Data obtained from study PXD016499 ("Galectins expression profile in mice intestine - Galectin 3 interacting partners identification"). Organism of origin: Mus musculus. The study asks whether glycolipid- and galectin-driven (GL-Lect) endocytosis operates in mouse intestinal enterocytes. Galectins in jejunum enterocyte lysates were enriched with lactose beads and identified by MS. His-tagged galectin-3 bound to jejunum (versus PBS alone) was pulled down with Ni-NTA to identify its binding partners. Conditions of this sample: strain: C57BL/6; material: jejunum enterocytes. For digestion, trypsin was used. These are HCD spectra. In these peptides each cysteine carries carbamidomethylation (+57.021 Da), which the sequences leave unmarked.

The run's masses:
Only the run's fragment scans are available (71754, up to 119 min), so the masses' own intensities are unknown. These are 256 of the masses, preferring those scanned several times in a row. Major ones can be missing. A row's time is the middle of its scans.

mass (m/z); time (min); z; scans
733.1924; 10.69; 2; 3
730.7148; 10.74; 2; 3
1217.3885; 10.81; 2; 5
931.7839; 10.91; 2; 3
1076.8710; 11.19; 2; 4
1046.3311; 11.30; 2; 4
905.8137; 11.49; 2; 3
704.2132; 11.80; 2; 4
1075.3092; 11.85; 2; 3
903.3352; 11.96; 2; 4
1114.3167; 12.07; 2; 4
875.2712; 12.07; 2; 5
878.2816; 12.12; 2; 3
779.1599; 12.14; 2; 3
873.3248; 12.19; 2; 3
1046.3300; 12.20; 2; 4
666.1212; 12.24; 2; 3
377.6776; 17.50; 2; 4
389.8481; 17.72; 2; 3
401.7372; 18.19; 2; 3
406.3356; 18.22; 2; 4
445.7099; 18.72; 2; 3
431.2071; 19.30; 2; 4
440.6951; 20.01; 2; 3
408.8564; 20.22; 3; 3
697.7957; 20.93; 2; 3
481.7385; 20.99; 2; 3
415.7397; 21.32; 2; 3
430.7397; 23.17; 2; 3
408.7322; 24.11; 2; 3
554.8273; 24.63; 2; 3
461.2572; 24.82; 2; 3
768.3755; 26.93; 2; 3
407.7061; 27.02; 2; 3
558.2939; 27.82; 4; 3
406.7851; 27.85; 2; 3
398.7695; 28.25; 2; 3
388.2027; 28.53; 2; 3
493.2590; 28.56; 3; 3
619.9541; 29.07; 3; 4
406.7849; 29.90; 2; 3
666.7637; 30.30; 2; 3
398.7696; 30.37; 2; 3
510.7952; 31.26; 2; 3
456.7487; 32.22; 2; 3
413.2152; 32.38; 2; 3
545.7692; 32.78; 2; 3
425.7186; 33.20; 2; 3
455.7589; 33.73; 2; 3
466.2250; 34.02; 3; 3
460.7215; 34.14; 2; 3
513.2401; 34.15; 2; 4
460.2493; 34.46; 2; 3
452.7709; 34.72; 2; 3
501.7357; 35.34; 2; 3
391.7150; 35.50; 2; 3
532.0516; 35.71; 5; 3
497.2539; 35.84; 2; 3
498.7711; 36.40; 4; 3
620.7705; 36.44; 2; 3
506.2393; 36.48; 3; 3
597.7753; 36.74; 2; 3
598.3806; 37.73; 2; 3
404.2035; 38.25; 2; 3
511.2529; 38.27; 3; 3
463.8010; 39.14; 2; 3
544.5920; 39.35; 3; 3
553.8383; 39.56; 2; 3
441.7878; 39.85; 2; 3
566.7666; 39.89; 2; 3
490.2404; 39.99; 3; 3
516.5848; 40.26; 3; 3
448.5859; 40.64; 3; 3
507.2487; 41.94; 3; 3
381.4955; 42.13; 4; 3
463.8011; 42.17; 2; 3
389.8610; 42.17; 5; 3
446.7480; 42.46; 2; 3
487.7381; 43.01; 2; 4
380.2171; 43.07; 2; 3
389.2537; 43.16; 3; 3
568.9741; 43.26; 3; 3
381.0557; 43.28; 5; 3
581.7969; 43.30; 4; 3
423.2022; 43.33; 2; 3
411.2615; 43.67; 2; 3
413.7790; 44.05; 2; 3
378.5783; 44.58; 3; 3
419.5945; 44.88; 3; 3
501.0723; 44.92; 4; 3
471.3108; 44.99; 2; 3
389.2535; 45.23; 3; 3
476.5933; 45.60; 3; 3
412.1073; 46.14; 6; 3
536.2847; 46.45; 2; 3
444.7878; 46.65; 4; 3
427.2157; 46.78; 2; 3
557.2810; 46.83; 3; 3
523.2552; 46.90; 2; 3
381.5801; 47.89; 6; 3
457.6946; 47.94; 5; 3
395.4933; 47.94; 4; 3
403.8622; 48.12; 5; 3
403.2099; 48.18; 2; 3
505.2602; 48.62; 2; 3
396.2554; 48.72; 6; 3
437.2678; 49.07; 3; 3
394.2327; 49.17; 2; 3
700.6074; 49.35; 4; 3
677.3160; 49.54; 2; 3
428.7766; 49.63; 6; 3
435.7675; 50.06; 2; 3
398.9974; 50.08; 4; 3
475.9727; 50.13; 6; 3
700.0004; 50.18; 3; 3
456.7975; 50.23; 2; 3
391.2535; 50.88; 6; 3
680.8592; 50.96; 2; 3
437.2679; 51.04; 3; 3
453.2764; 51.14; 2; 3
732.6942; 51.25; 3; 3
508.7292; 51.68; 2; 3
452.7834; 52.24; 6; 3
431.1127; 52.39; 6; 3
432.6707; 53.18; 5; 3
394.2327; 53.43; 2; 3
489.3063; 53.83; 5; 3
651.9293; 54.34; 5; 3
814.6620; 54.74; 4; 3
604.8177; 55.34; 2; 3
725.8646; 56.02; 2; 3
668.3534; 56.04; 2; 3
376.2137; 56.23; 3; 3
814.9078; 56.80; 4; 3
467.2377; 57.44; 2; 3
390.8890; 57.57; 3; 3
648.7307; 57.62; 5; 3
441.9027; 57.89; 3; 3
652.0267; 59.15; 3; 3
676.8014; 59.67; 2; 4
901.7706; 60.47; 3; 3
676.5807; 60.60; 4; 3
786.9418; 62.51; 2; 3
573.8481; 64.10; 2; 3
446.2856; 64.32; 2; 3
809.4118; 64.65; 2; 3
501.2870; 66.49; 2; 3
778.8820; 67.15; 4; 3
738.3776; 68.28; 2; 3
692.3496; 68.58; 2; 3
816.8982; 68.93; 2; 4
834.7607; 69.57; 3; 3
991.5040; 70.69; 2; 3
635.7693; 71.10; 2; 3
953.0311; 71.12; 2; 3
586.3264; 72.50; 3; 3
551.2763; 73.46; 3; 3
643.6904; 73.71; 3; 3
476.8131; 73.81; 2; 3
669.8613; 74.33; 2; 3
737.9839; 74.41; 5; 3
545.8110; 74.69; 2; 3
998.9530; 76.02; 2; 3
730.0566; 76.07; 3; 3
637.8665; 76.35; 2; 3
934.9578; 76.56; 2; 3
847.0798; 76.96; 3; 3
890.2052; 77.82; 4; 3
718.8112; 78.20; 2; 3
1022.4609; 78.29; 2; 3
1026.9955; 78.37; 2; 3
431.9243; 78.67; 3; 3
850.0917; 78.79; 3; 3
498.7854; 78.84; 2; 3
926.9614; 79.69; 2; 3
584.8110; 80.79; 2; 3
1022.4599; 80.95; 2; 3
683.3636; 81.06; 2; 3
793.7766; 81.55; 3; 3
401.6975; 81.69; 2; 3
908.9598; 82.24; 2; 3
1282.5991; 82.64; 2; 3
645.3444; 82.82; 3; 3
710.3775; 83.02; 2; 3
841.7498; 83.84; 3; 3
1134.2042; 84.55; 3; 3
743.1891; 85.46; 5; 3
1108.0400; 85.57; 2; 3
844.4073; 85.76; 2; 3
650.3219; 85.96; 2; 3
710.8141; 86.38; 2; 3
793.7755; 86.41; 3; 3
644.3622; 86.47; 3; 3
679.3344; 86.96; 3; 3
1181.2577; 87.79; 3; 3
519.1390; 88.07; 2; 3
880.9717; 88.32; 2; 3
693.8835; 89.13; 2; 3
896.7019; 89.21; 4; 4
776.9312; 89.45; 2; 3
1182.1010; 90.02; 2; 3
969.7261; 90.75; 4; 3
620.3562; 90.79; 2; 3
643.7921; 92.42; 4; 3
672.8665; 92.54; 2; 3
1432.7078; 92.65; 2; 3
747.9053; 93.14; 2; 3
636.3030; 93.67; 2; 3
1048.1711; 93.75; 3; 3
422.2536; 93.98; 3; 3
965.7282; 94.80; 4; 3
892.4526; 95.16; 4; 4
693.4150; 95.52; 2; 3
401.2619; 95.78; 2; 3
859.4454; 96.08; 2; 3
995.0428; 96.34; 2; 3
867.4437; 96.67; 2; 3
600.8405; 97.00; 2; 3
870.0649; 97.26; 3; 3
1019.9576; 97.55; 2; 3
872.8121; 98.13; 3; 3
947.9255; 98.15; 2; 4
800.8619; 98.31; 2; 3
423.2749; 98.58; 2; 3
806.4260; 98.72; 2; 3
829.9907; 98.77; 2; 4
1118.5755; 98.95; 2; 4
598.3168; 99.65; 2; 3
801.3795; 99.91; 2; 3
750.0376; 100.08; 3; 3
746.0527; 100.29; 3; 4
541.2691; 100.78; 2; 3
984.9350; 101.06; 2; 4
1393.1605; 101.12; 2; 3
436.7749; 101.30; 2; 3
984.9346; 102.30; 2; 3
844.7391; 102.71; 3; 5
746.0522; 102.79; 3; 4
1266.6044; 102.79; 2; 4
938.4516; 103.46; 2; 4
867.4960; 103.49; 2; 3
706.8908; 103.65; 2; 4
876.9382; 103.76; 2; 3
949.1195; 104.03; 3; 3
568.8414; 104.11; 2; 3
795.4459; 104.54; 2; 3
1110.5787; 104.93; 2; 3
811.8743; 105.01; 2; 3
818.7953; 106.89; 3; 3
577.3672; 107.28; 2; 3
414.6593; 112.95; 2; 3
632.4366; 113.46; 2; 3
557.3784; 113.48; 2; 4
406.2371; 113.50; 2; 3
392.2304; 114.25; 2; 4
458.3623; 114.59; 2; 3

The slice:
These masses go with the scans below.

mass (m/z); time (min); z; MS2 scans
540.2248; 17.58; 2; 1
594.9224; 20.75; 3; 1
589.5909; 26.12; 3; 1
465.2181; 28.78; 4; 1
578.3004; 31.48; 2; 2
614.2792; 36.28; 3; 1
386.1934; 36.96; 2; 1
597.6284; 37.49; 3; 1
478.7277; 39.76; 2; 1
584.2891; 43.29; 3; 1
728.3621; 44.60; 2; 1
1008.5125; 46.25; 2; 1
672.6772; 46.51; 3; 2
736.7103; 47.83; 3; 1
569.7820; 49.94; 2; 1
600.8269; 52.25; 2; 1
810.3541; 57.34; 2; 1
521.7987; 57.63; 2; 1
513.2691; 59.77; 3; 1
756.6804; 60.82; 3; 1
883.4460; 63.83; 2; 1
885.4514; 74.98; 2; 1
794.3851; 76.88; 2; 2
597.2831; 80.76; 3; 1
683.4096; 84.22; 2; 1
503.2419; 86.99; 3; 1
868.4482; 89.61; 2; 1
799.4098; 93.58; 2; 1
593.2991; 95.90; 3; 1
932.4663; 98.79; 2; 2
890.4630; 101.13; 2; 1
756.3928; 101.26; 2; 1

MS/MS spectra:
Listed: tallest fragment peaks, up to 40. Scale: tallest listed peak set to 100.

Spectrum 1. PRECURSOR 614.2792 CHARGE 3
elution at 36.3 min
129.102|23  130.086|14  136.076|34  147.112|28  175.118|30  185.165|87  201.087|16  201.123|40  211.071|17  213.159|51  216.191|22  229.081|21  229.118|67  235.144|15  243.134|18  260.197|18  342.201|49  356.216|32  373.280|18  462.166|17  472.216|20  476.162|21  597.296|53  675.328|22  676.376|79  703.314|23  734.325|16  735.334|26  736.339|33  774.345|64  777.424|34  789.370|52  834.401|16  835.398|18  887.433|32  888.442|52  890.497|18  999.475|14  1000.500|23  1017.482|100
Explained peaks: y1 +R at 175.118, y6 at 676.376, y7 +T at 777.424, b8++ at 476.162, immonium Y at 136.076
Peptide: HN(-nh3)NCM(ox)ASHLTPAVYAR
ID confidence: 0.15
Other contenders: HNN(-nh3)CM(ox)ASHLTPAVYAR, probability 0.15; other, probability 0.70
Too few site-determining ions to place the modification firmly.

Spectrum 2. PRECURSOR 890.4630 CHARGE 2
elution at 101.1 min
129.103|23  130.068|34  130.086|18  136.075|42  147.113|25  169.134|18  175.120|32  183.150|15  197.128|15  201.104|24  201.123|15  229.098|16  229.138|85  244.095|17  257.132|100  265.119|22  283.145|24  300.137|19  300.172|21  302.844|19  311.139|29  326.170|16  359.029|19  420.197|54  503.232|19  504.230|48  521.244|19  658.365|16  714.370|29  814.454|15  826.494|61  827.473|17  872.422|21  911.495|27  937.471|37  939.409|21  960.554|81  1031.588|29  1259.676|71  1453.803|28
Explained peaks: y1 +K at 147.113, y9 at 960.554, y10 +A at 1031.588, y12 +PM at 1259.676, b2 +(+26)-VM at 257.132, b3 +Y at 420.197, b4 +T at 521.244, y1-H2O at 129.103, y1-NH3 at 130.086, b4-H2O at 503.232, a2 at 229.138, int YT at 265.119, int PMA at 300.137, immonium Y at 136.075
Peptide: (+26)-VMYTPMAPGNYLIGVK
ID confidence: 0.40
Other contenders: other, probability 0.60

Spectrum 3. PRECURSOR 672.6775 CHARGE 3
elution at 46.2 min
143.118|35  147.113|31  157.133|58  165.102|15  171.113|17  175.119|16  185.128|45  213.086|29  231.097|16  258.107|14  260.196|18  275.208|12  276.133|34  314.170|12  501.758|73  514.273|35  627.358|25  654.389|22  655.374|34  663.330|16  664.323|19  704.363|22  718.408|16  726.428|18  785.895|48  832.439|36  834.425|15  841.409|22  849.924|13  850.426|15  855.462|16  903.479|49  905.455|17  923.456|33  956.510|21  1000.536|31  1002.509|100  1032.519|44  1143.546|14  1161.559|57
Explained peaks: y1 +K at 147.113, y2 +K at 275.208, y11++ at 704.363, y12++ +Y at 785.895, y13++ +Q at 849.924, y14++ +F at 923.456, b2 +AV at 171.113, y13-NH3++ at 841.409, a2 at 143.118, y13++ 13C at 850.426
Peptide: AVFQYIDENQDRYVKK
ID confidence: 0.90
Likely also present: ALEEANTELEVK [z=2] - b2 at 185.128, b3 at 314.170, y7 at 832.439, y8 at 903.479, y9 at 1032.519, y10 at 1161.559

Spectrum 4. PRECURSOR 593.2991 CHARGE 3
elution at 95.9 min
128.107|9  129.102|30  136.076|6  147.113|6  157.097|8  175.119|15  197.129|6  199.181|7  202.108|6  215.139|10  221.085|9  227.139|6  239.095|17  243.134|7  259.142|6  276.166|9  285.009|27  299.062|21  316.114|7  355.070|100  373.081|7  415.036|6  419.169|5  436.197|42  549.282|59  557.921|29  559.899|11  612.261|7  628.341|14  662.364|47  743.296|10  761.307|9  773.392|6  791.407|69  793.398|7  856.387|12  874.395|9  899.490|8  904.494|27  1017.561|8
Explained peaks: y1 +R at 175.119, y2 +T at 276.166, y3 +C at 436.197, y4 +L at 549.282, y5 +I at 662.364, y6 +E at 791.407, y7 +I at 904.494, b2 +GV at 157.097, b8 at 761.307, b9 +L at 874.395, y2-NH3 at 259.142, y3-NH3 at 419.169, y6-H2O at 773.392, b7-H2O at 612.261, b8-H2O at 743.296, b9-H2O at 856.387, a2 at 129.102, int IE-CO at 215.139, int IE at 243.134, int DEA at 316.114
Peptide: GVGTDEAMLIEILCTR
ID confidence: 0.99

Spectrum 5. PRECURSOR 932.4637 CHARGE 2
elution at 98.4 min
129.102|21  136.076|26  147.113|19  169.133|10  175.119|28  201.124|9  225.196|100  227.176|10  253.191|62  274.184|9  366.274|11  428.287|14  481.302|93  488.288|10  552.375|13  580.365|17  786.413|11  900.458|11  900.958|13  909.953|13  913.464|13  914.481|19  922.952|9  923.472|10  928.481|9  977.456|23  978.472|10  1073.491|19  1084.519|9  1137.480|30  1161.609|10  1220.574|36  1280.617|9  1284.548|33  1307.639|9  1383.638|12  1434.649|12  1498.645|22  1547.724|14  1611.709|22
Explained peaks: y1 +R at 175.119, y2 +V at 274.184, y8 at 977.456, y9 +C at 1137.480, y10 +F at 1284.548, y11 +V at 1383.638, y12 +D at 1498.645, y13 +L at 1611.709, b2 +(+26)-LI at 253.191, b3 +L at 366.274, b4 +D at 481.302, b5 +V at 580.365, y9-CH4SO at 1073.491, y12-CH4SO at 1434.649, y13-CH4SO at 1547.724, a2 at 225.196, a5 at 552.375, p-CH4SO++ at 900.458, p-H2O++ at 923.472, int IL at 227.176, p-CH4SO++ 13C at 900.958
Peptide: (+26)-LILDVFCGSQM(ox)HFVR
ID confidence: 0.80
Other contenders: (+26)-LILDVFCGSQMH(ox)FVR, probability 0.05; other, probability 0.15
Too few site-determining ions to place the modification firmly.

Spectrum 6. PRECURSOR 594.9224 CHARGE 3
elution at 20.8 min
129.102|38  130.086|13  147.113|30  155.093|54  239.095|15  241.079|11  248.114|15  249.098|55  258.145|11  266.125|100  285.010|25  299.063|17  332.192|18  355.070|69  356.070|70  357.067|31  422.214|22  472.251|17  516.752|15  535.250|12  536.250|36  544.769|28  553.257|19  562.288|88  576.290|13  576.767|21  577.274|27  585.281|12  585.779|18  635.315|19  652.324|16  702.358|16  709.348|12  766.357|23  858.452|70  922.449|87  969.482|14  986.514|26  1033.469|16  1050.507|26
Explained peaks: y1 +K at 147.113, y4 +EMQ at 535.250, y1-H2O at 129.102, y1-NH3 at 130.086, y2-NH3 at 258.145, b2-NH3 at 241.079
Peptide: QEEEM(ox)QAKEEEMQK
ID confidence: 0.40
Other contenders: QEEEMQAKEEEM(ox)QK, probability 0.20; other, probability 0.40
Too few site-determining ions to place the modification firmly.

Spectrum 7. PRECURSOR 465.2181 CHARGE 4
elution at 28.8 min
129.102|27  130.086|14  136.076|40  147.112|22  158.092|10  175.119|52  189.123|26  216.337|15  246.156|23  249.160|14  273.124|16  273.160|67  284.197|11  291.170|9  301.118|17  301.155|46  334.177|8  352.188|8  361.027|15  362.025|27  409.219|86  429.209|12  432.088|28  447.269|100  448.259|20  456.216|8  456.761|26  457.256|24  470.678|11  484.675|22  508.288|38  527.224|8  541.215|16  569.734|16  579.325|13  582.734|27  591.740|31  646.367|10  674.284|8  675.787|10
Explained peaks: y1 +R at 175.119, y2 +A at 246.156, y3 +Y at 409.219, y4 +V at 508.288, y5 +A at 579.325, b8++ at 484.675, b9++ +L at 541.215, b10++ +T at 591.740, b12++ +PA at 675.787, y1-NH3 at 158.092, b10-H2O++ at 582.734, int AVY at 334.177, immonium Y at 136.076
Peptide: HNNCM(ox)ASHLTPAVYAR
ID confidence: 0.99

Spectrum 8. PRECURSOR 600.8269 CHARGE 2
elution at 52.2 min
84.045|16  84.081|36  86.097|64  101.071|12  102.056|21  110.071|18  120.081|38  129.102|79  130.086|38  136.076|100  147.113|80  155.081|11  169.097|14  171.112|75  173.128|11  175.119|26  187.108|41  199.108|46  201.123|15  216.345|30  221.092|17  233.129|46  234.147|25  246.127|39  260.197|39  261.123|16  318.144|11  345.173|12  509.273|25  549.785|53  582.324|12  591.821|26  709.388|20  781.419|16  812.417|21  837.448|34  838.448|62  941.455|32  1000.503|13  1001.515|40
Explained peaks: none made
Peptide: no reliable match

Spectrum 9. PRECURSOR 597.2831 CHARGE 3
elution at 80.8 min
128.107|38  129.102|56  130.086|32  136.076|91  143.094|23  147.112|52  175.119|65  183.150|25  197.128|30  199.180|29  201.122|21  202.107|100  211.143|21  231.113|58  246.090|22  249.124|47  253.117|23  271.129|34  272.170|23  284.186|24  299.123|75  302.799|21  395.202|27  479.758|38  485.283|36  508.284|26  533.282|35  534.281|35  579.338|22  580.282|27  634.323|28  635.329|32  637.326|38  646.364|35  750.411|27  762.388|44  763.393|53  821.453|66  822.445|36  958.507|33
Explained peaks: y1 +R at 175.119, y3 +GY at 395.202, y4 +I at 508.284, y5 +E at 637.326, y6 +L at 750.411, y7 +A at 821.453, y8 +H at 958.507, y8++ at 479.758, a2 at 249.124, immonium Y at 136.076
Peptide: EFMNYFHALEIGYR
ID confidence: 0.99

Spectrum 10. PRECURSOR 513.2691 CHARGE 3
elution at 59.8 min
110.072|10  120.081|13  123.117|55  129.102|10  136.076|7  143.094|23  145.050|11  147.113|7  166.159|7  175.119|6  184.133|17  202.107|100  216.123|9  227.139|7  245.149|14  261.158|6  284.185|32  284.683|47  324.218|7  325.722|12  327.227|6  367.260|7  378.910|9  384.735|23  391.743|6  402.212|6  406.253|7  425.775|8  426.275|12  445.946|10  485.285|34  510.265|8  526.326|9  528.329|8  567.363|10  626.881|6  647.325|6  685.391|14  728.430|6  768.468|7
Explained peaks: none made
Peptide: unknown

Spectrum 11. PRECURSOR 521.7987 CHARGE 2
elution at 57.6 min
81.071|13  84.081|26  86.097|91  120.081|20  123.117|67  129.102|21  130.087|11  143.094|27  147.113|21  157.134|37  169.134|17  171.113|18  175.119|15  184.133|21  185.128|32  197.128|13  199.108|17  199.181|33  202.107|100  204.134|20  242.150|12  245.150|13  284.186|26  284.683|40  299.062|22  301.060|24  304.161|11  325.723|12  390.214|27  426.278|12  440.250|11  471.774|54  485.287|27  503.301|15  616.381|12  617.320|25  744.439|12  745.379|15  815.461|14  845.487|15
Explained peaks: y1 +R at 175.119, y2 +E at 304.161, y5 +ALE at 617.320, y6 +Q at 745.379, b2 +AL at 185.128, b4 +LQ at 426.278, a2 at 157.134, immonium L/I at 86.097
Peptide: ALLQALEER
ID confidence: 0.99
Likely also present: VPTQIIWGK [z=2] - y1 at 147.113, b2 at 197.128, y2 at 204.134, y3 at 390.214, y4 at 503.301, y5 at 616.381, y6 at 744.439, y7 at 845.487

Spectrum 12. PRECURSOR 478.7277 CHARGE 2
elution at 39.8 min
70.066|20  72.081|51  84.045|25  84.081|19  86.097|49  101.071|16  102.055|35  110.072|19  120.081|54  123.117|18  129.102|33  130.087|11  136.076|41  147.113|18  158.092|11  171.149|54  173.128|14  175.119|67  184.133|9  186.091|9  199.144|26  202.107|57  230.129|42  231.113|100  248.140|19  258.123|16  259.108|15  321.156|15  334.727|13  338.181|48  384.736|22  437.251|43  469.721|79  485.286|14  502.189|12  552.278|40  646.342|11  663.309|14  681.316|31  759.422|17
Explained peaks: y1 +R at 175.119, y2 +Y at 338.181, y3 +V at 437.251, y4 +D at 552.278, y5 +E at 681.316, y1-NH3 at 158.092, y2-NH3 at 321.156, y5-H2O at 663.309, b2-H2O at 258.123, b2-NH3 at 259.108, b4-H2O at 502.189, a1 at 101.071, a2 at 248.140, p-H2O++ at 469.721, immonium V at 72.081, immonium E-H2O at 84.045, immonium E at 102.055, immonium F at 120.081, immonium Y at 136.076
Peptide: QFEDVYR
ID confidence: 0.99

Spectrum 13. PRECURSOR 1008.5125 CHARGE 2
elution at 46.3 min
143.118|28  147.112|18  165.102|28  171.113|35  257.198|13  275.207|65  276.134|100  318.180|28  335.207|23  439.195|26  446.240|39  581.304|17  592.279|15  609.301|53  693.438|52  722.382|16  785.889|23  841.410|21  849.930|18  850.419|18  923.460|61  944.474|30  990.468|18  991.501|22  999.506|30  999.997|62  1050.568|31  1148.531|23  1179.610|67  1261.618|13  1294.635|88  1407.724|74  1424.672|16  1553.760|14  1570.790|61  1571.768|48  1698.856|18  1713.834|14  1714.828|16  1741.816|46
Same neutral mass as scan 3, in a different charge state and at about the same time. The peaks in common include scan 3's b2, y1, y2, y12++, y13++ and y14++.
Explained peaks: y1 +K at 147.112, y2 +K at 275.207, y5 +RYV at 693.438, y8 +NQD at 1050.568, y9 +E at 1179.610, y10 +D at 1294.635, y11 +I at 1407.724, y12 +Y at 1570.790, y12++ at 785.889, y13 +Q at 1698.856, y13++ at 849.930, y14++ +F at 923.460, b2 +AV at 171.113, b3 +F at 318.180, b4 +Q at 446.240, b5 +Y at 609.301, b6 +I at 722.382, b14 at 1741.816, y2-H2O at 257.198, y9-H2O++ at 581.304, y12-NH3 at 1553.760, y13-NH3++ at 841.410, b5-NH3 at 592.279, a2 at 143.118, p-H2O++ at 999.506, p-NH3++ at 999.997, int FQ at 276.134, int FQY at 439.195
Peptide: AVFQYIDENQDRYVKK
ID confidence: 0.99

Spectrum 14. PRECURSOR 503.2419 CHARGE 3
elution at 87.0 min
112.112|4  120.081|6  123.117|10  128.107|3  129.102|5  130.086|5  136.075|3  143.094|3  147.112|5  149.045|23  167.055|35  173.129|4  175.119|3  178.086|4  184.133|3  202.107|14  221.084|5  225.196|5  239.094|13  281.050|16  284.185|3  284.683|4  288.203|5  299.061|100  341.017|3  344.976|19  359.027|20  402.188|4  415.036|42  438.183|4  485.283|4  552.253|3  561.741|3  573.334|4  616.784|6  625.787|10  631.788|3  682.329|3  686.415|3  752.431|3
Explained peaks: y1 +K at 147.112, y10++ at 552.253, y11++ +F at 625.787, y12++ +I at 682.329, y1-H2O at 129.102, y1-NH3 at 130.086, y11-H2O++ at 616.784, immonium F at 120.081
Peptide: GSIFAVFDSIQSAK + a calcium ion in place of two protons (+37.947 Da) (site open)
ID confidence: 0.40
Other contenders: other, probability 0.60

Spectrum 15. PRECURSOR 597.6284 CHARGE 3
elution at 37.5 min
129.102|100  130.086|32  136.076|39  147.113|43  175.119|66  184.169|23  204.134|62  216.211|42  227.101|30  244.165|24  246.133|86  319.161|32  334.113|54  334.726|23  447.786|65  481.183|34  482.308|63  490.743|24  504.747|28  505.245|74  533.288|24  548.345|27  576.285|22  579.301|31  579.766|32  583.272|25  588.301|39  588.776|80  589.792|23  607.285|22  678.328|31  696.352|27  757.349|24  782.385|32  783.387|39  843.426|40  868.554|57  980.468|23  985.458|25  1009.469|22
Explained peaks: y1 +R at 175.119, y5 at 607.285, y6 +A at 678.328, b7 at 757.349, b9 +LD at 985.458
Peptide: AGEVERDLDKADGM(ox)IR
ID confidence: 0.90

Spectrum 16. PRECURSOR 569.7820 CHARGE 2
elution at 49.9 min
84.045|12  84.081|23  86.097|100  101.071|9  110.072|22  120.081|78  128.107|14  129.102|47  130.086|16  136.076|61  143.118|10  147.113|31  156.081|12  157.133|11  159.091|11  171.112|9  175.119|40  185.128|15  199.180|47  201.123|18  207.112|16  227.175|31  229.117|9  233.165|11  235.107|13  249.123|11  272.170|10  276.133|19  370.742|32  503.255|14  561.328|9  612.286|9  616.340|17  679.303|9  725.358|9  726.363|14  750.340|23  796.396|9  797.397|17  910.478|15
Explained peaks: y1 +K at 147.113, y6 at 679.303, y7 +A at 750.340, b3 +GAF at 276.133, y1-H2O at 129.102, y1-NH3 at 130.086, a2 at 101.071, immonium K-NH3 at 84.081, immonium L/I at 86.097, immonium F at 120.081
Peptide: GAFLAVCDASK
ID confidence: 0.75
Other contenders: other, probability 0.25

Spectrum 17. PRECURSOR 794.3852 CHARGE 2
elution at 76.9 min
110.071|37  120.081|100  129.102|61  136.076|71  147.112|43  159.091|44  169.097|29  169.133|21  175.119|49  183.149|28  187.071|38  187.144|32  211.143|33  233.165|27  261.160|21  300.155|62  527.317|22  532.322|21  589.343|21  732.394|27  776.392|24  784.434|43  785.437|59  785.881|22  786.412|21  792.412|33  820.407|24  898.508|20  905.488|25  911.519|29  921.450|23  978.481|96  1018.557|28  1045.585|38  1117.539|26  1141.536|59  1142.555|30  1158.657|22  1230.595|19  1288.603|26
Explained peaks: y1 +R at 175.119, y4 +PFL at 532.322, y5 +G at 589.343, y7 +CA at 820.407, y8 +T at 921.450, y9 +G at 978.481, y10 +Y at 1141.536, y11 +F at 1288.603, b2 +GE at 187.071, b3 +L at 300.155, p-NH3++ at 785.881, int LF-CO at 233.165, int LF at 261.160, immonium F at 120.081, immonium Y at 136.076
Peptide: GELFYGTCAGPFLR
ID confidence: 0.99

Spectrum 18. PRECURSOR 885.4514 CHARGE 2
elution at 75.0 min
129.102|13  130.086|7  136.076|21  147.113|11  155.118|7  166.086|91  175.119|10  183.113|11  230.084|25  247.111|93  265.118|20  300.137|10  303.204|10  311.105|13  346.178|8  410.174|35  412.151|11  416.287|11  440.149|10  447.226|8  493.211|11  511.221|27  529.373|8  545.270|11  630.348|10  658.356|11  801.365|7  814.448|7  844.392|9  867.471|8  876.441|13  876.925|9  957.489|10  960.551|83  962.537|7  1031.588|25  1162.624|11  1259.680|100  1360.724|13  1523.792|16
Explained peaks: y1 +K at 147.113, y3 +GV at 303.204, y4 +I at 416.287, y5 +L at 529.373, y9 at 960.551, y10 +A at 1031.588, y11 +M at 1162.624, y12 +P at 1259.680, y12++ at 630.348, y13 +T at 1360.724, y14 +Y at 1523.792, b2 +VM(ox) at 247.111, b3 +Y at 410.174, b4 +T at 511.221, y1-H2O at 129.102, y1-NH3 at 130.086, b2-CH4SO at 183.113, b3-CH4SO at 346.178, b4-CH4SO at 447.226, b4-H2O at 493.211, p-H2O++ at 876.441, int YT at 265.118, int PMA at 300.137, int M(ox)Y at 311.105, int M(ox)YT at 412.151, int PGNYL at 545.270, int PGNYLI at 658.356, immonium Y at 136.076
Peptide: VM(ox)YTPMAPGNYLIGVK
ID confidence: 0.99

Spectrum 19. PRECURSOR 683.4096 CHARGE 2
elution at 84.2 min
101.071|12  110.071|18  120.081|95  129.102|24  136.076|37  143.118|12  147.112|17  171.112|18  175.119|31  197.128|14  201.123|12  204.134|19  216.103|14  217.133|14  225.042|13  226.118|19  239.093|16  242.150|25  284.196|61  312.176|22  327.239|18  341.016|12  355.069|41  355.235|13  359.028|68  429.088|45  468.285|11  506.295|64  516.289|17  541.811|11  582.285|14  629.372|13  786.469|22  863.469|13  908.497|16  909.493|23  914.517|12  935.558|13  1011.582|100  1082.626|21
Explained peaks: y1 +K at 147.112, y2 +G at 204.134, y7 at 786.469, y8 +Q at 914.517, y9 +P at 1011.582, y9++ at 506.295, y10 +A at 1082.626, y10++ at 541.811, b2 +LG at 171.112, b3 +I at 284.196, b4 +A at 355.235, y1-H2O at 129.102, a2 at 143.118, a4 at 327.239, int GIA at 242.150, int PQIQD at 582.285, immonium Q at 101.071
Peptide: LGIAPQIQDLLGK
ID confidence: 0.99

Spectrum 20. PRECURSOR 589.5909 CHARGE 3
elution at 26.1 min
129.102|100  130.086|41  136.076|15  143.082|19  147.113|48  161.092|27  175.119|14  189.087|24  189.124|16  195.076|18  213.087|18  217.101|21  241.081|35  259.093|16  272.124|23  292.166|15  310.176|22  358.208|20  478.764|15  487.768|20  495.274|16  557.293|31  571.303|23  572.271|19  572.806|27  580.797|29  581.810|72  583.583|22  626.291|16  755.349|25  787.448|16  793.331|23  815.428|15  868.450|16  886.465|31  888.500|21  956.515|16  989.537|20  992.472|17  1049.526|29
Explained peaks: y1 +K at 147.113, y6 at 793.331, y8 +AK at 992.472, y10++ +MQ at 626.291, y1-H2O at 129.102, y1-NH3 at 130.086, b2-NH3 at 241.081, p-H2O+++ at 583.583
Peptide: QEEEMQAKEEEMQK
ID confidence: 0.90

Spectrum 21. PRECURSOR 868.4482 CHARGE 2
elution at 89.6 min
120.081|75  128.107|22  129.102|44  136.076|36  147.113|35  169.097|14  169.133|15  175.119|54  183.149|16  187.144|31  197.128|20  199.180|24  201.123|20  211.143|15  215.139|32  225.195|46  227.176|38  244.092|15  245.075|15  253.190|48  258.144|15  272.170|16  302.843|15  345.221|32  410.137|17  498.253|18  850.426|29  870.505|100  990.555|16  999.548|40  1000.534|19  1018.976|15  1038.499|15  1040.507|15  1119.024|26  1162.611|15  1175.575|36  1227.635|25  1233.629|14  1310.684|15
Explained peaks: y1 +R at 175.119, y3 +GI at 345.221, y8 at 870.505, y9 +E at 999.548, y11 +DL at 1227.635, b2 +TL at 215.139, y12-CH4SO at 1310.684, b2-H2O at 197.128, a2 at 187.144, int FM(ox)D at 410.137, immonium F at 120.081
Peptide: TLFM(ox)DLEPTVIDGIR
ID confidence: 0.90

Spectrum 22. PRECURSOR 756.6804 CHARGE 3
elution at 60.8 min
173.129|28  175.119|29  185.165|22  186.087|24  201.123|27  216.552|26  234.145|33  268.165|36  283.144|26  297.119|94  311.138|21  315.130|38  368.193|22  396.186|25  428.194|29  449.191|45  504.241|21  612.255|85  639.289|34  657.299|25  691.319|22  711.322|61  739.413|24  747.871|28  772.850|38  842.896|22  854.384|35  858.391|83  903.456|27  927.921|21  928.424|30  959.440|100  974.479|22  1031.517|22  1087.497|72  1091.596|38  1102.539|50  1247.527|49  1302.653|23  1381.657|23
Explained peaks: y2 +SK at 234.145, y7 at 903.456, y11 at 1381.657, y11++ at 691.319, y12++ +Y at 772.850, y13++ +Y at 854.384, y14++ +F at 927.921, b3 +EGQ at 315.130, b3-H2O at 297.119, b4-H2O at 396.186, y14++ 13C at 928.424
Peptide: EGQVFYYAEDYHQQYLSK
ID confidence: 0.90

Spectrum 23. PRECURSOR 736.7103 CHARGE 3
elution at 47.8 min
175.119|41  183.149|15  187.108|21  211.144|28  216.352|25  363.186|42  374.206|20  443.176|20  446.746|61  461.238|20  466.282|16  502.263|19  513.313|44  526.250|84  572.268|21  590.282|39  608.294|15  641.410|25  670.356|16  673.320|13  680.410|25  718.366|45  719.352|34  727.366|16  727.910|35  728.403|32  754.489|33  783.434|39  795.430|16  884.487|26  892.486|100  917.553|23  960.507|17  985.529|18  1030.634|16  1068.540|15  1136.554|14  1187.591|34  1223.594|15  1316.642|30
Explained peaks: y1 +R at 175.119, y3 +YK at 466.282, y5 +TL at 680.410, y6 +D at 795.430, y7 +P at 892.486, y7++ at 446.746, y9 +DE at 1136.554, y10 +S at 1223.594, b6 at 670.356, b7 +I at 783.434, b8 +T at 884.487, b9 +T at 985.529, b11 +SD at 1187.591, b12 +E at 1316.642, y8-H2O++ at 502.263, a2 at 187.108, int EPDT at 443.176, int PDTLY at 590.282
Peptide: DVTRPTITTSDEPDTLYKR
ID confidence: 0.99

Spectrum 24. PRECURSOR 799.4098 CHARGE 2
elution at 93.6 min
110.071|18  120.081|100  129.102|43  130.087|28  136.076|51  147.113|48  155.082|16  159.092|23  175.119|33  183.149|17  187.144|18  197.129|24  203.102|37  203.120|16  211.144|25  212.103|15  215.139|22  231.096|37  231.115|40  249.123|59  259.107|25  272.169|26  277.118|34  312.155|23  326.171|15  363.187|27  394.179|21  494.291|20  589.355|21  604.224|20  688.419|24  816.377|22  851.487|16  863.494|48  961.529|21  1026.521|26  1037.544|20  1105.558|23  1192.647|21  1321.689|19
Explained peaks: y1 +K at 147.113, y4 +TFV at 494.291, y8 at 863.494, y11 +DTI at 1192.647, y12 +E at 1321.689, b2 +(ac)-SF at 277.118, y1-H2O at 129.102, y1-NH3 at 130.087, b2-H2O at 259.107, b5-H2O at 604.224, a2 at 249.123, immonium F at 120.081
Peptide: (ac)-SFEDTIAQGITFVK
ID confidence: 0.35
Other contenders: other, probability 0.65

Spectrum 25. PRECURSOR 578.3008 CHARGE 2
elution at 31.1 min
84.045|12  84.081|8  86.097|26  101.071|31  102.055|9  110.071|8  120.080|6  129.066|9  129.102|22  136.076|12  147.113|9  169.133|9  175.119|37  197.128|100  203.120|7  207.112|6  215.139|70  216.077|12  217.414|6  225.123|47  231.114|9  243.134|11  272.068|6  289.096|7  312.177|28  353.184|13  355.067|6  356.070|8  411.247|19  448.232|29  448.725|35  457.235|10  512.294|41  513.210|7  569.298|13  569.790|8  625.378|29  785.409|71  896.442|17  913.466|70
Explained peaks: none made
Peptide: no confident match

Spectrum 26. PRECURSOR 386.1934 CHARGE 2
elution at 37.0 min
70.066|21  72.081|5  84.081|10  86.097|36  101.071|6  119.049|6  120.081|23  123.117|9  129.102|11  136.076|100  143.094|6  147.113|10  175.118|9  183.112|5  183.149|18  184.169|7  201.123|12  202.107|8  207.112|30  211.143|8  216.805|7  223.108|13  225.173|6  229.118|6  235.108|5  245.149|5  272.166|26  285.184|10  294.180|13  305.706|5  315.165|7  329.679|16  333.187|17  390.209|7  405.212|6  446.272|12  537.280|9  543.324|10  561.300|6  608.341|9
Explained peaks: y1 +R at 175.118, y4 +ASG at 390.209, y5 +F at 537.280, b2 +SF at 235.108, a2 at 207.112, immonium F at 120.081
Peptide: SFFASGR
ID confidence: 0.98

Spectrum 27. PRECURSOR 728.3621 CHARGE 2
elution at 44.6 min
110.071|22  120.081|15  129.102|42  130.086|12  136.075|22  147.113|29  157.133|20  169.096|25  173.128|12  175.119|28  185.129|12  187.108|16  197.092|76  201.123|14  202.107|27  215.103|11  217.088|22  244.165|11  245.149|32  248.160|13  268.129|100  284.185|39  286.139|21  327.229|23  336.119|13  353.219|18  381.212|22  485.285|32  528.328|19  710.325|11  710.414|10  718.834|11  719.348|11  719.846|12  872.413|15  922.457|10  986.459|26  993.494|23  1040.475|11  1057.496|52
Explained peaks: y1 +K at 147.113, y2 +T at 248.160, y7 at 872.413, y8 +N at 986.459, y9 +A at 1057.496, b2 +(ac)-TA at 215.103, b3 +A at 286.139, y1-H2O at 129.102, y1-NH3 at 130.086, y8-CH4SO at 922.457, y9-CH4SO at 993.494, y9-NH3 at 1040.475, b2-H2O at 197.092, b3-H2O at 268.129, b4-H2O at 381.212, a2 at 187.108, p-H2O++ at 719.348, p-NH3++ at 719.846, int AI-CO at 157.133, int AI at 185.129, immonium Y at 136.075
Peptide: (ac)-TAAIANSM(ox)NYLTK
ID confidence: 0.80
Other contenders: other, probability 0.20

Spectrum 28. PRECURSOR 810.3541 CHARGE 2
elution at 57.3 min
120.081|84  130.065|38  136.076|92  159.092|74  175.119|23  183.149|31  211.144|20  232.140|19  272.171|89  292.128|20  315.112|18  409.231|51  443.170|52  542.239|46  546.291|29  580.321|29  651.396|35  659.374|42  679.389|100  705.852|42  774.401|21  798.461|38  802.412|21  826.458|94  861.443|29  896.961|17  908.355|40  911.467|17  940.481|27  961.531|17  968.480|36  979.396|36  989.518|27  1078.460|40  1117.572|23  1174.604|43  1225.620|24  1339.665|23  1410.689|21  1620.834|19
Explained peaks: y1 +R at 175.119, y2 +G at 232.140, y8 at 908.355, y9 +A at 979.396, y10 +V at 1078.460, b3 +(+26)-AGC at 315.112, b4 +Q at 443.170, b5 +V at 542.239
Peptide: (+26)-AGCQVVAPSDMMDGR
ID confidence: 0.85
Other contenders: other, probability 0.15

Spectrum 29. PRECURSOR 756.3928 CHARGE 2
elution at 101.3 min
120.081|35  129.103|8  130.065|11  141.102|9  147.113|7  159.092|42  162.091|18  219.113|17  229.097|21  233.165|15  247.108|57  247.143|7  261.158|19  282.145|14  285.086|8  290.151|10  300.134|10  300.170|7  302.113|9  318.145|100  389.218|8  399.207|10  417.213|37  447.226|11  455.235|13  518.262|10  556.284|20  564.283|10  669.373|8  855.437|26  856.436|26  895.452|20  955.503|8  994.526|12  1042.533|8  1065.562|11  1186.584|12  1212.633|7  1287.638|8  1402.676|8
Explained peaks: y1 +K at 147.113, y8 at 895.452, y9 +V at 994.526, y10 +A at 1065.562, y11 +F at 1212.633, b4 at 447.226, b5 +A at 518.262, y1-H2O at 129.103, b3-H2O at 282.145, immonium F at 120.081
Peptide: (ac)-GSIFAVFDSIQSAK
ID confidence: 0.30
Other contenders: other, probability 0.70

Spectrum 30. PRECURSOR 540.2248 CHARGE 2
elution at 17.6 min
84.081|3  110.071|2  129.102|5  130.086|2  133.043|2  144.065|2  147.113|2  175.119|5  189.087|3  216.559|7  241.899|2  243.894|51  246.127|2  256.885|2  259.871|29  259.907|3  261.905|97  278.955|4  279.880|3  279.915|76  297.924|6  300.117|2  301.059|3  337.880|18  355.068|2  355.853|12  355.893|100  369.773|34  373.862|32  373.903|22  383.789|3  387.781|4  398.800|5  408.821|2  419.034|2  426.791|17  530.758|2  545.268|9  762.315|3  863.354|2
Explained peaks: y1 +R at 175.119, y5 at 545.268, y7 +GC at 762.315, y8 +T at 863.354, b3-H2O at 300.117, a2 at 189.087, immonium C(cam) at 133.043
Peptide: DTTGCPSGER
ID confidence: 0.90

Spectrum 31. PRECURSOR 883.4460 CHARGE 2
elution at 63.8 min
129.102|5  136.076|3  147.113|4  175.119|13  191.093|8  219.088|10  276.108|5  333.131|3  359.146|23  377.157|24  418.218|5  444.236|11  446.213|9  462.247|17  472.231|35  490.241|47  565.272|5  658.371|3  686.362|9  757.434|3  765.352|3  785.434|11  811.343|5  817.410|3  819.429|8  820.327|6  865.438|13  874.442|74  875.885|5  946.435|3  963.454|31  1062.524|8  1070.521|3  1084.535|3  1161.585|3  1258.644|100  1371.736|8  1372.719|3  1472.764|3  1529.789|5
Explained peaks: y1 +R at 175.119, y4 +FQD at 565.272, y6 +AE at 765.352, y8 +PT at 963.454, y9 +V at 1062.524, y10 +V at 1161.585, y11 +P at 1258.644, y12 +I at 1371.736, y12++ at 686.362, y13 +T at 1472.764, y14 +G at 1529.789, y8-NH3 at 946.435, b2-H2O at 219.088, b3-H2O at 276.108, b4-H2O at 377.157, b5-H2O at 490.241, b8-H2O at 785.434, p-H2O++ at 874.442
Peptide: (ac)-HGGTIPVVPTAEFQDR
ID confidence: 0.85
Other contenders: other, probability 0.15

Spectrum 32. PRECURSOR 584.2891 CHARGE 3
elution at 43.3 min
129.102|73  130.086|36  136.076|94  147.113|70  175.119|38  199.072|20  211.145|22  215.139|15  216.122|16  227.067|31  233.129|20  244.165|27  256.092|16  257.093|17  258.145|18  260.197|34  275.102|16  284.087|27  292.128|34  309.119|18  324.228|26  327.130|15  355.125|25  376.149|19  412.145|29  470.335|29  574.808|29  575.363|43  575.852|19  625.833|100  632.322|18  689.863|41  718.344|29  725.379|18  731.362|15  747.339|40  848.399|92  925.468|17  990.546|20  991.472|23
Explained peaks: y1 +K at 147.113, y2 +I at 260.197, y9 at 990.546, y11++ +PY at 625.833, y13++ +GA at 689.863, y14++ +A at 725.379, y1-H2O at 129.102, y1-NH3 at 130.086, b2-H2O at 227.067, b3-H2O at 284.087, b4-H2O at 355.125, b5-H2O at 412.145, int PYD at 376.149, immonium Y at 136.076
Peptide: EDGAGAPYDKDSTAIIK
ID confidence: 0.90

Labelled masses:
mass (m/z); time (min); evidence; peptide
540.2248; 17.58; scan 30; DTTGCPSGER
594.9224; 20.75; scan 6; QEEEM(ox)QAKEEEMQK (only a guess)
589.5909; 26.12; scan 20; QEEEMQAKEEEMQK
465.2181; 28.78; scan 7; HNNCM(ox)ASHLTPAVYAR
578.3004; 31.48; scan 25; unknown
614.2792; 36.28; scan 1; HN(-nh3)NCM(ox)ASHLTPAVYAR (only a guess)
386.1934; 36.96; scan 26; SFFASGR
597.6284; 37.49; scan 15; AGEVERDLDKADGM(ox)IR
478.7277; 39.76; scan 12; QFEDVYR
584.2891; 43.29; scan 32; EDGAGAPYDKDSTAIIK
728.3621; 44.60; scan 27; (ac)-TAAIANSM(ox)NYLTK (uncertain)
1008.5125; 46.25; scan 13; AVFQYIDENQDRYVKK
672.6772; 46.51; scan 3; AVFQYIDENQDRYVKK
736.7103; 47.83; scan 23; DVTRPTITTSDEPDTLYKR
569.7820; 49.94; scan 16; GAFLAVCDASK (uncertain)
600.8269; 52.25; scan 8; unknown
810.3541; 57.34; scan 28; (+26)-AGCQVVAPSDMMDGR
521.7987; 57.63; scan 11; ALLQALEER
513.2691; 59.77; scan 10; unknown
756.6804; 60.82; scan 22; EGQVFYYAEDYHQQYLSK
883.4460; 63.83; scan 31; (ac)-HGGTIPVVPTAEFQDR
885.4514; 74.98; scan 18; VM(ox)YTPMAPGNYLIGVK
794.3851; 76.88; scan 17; GELFYGTCAGPFLR
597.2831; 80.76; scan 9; EFMNYFHALEIGYR
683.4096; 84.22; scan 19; LGIAPQIQDLLGK
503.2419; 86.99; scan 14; GSIFAVFDSIQSAK, carrying a calcium ion in place of two protons (+37.947 Da) at an undetermined site (only a guess)
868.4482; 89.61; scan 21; TLFM(ox)DLEPTVIDGIR
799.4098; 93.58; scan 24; (ac)-SFEDTIAQGITFVK (only a guess)
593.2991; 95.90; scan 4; GVGTDEAMLIEILCTR
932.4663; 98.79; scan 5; (+26)-LILDVFCGSQM(ox)HFVR (site uncertain)
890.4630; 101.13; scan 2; (+26)-VMYTPMAPGNYLIGVK (only a guess)
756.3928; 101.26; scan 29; (ac)-GSIFAVFDSIQSAK (only a guess)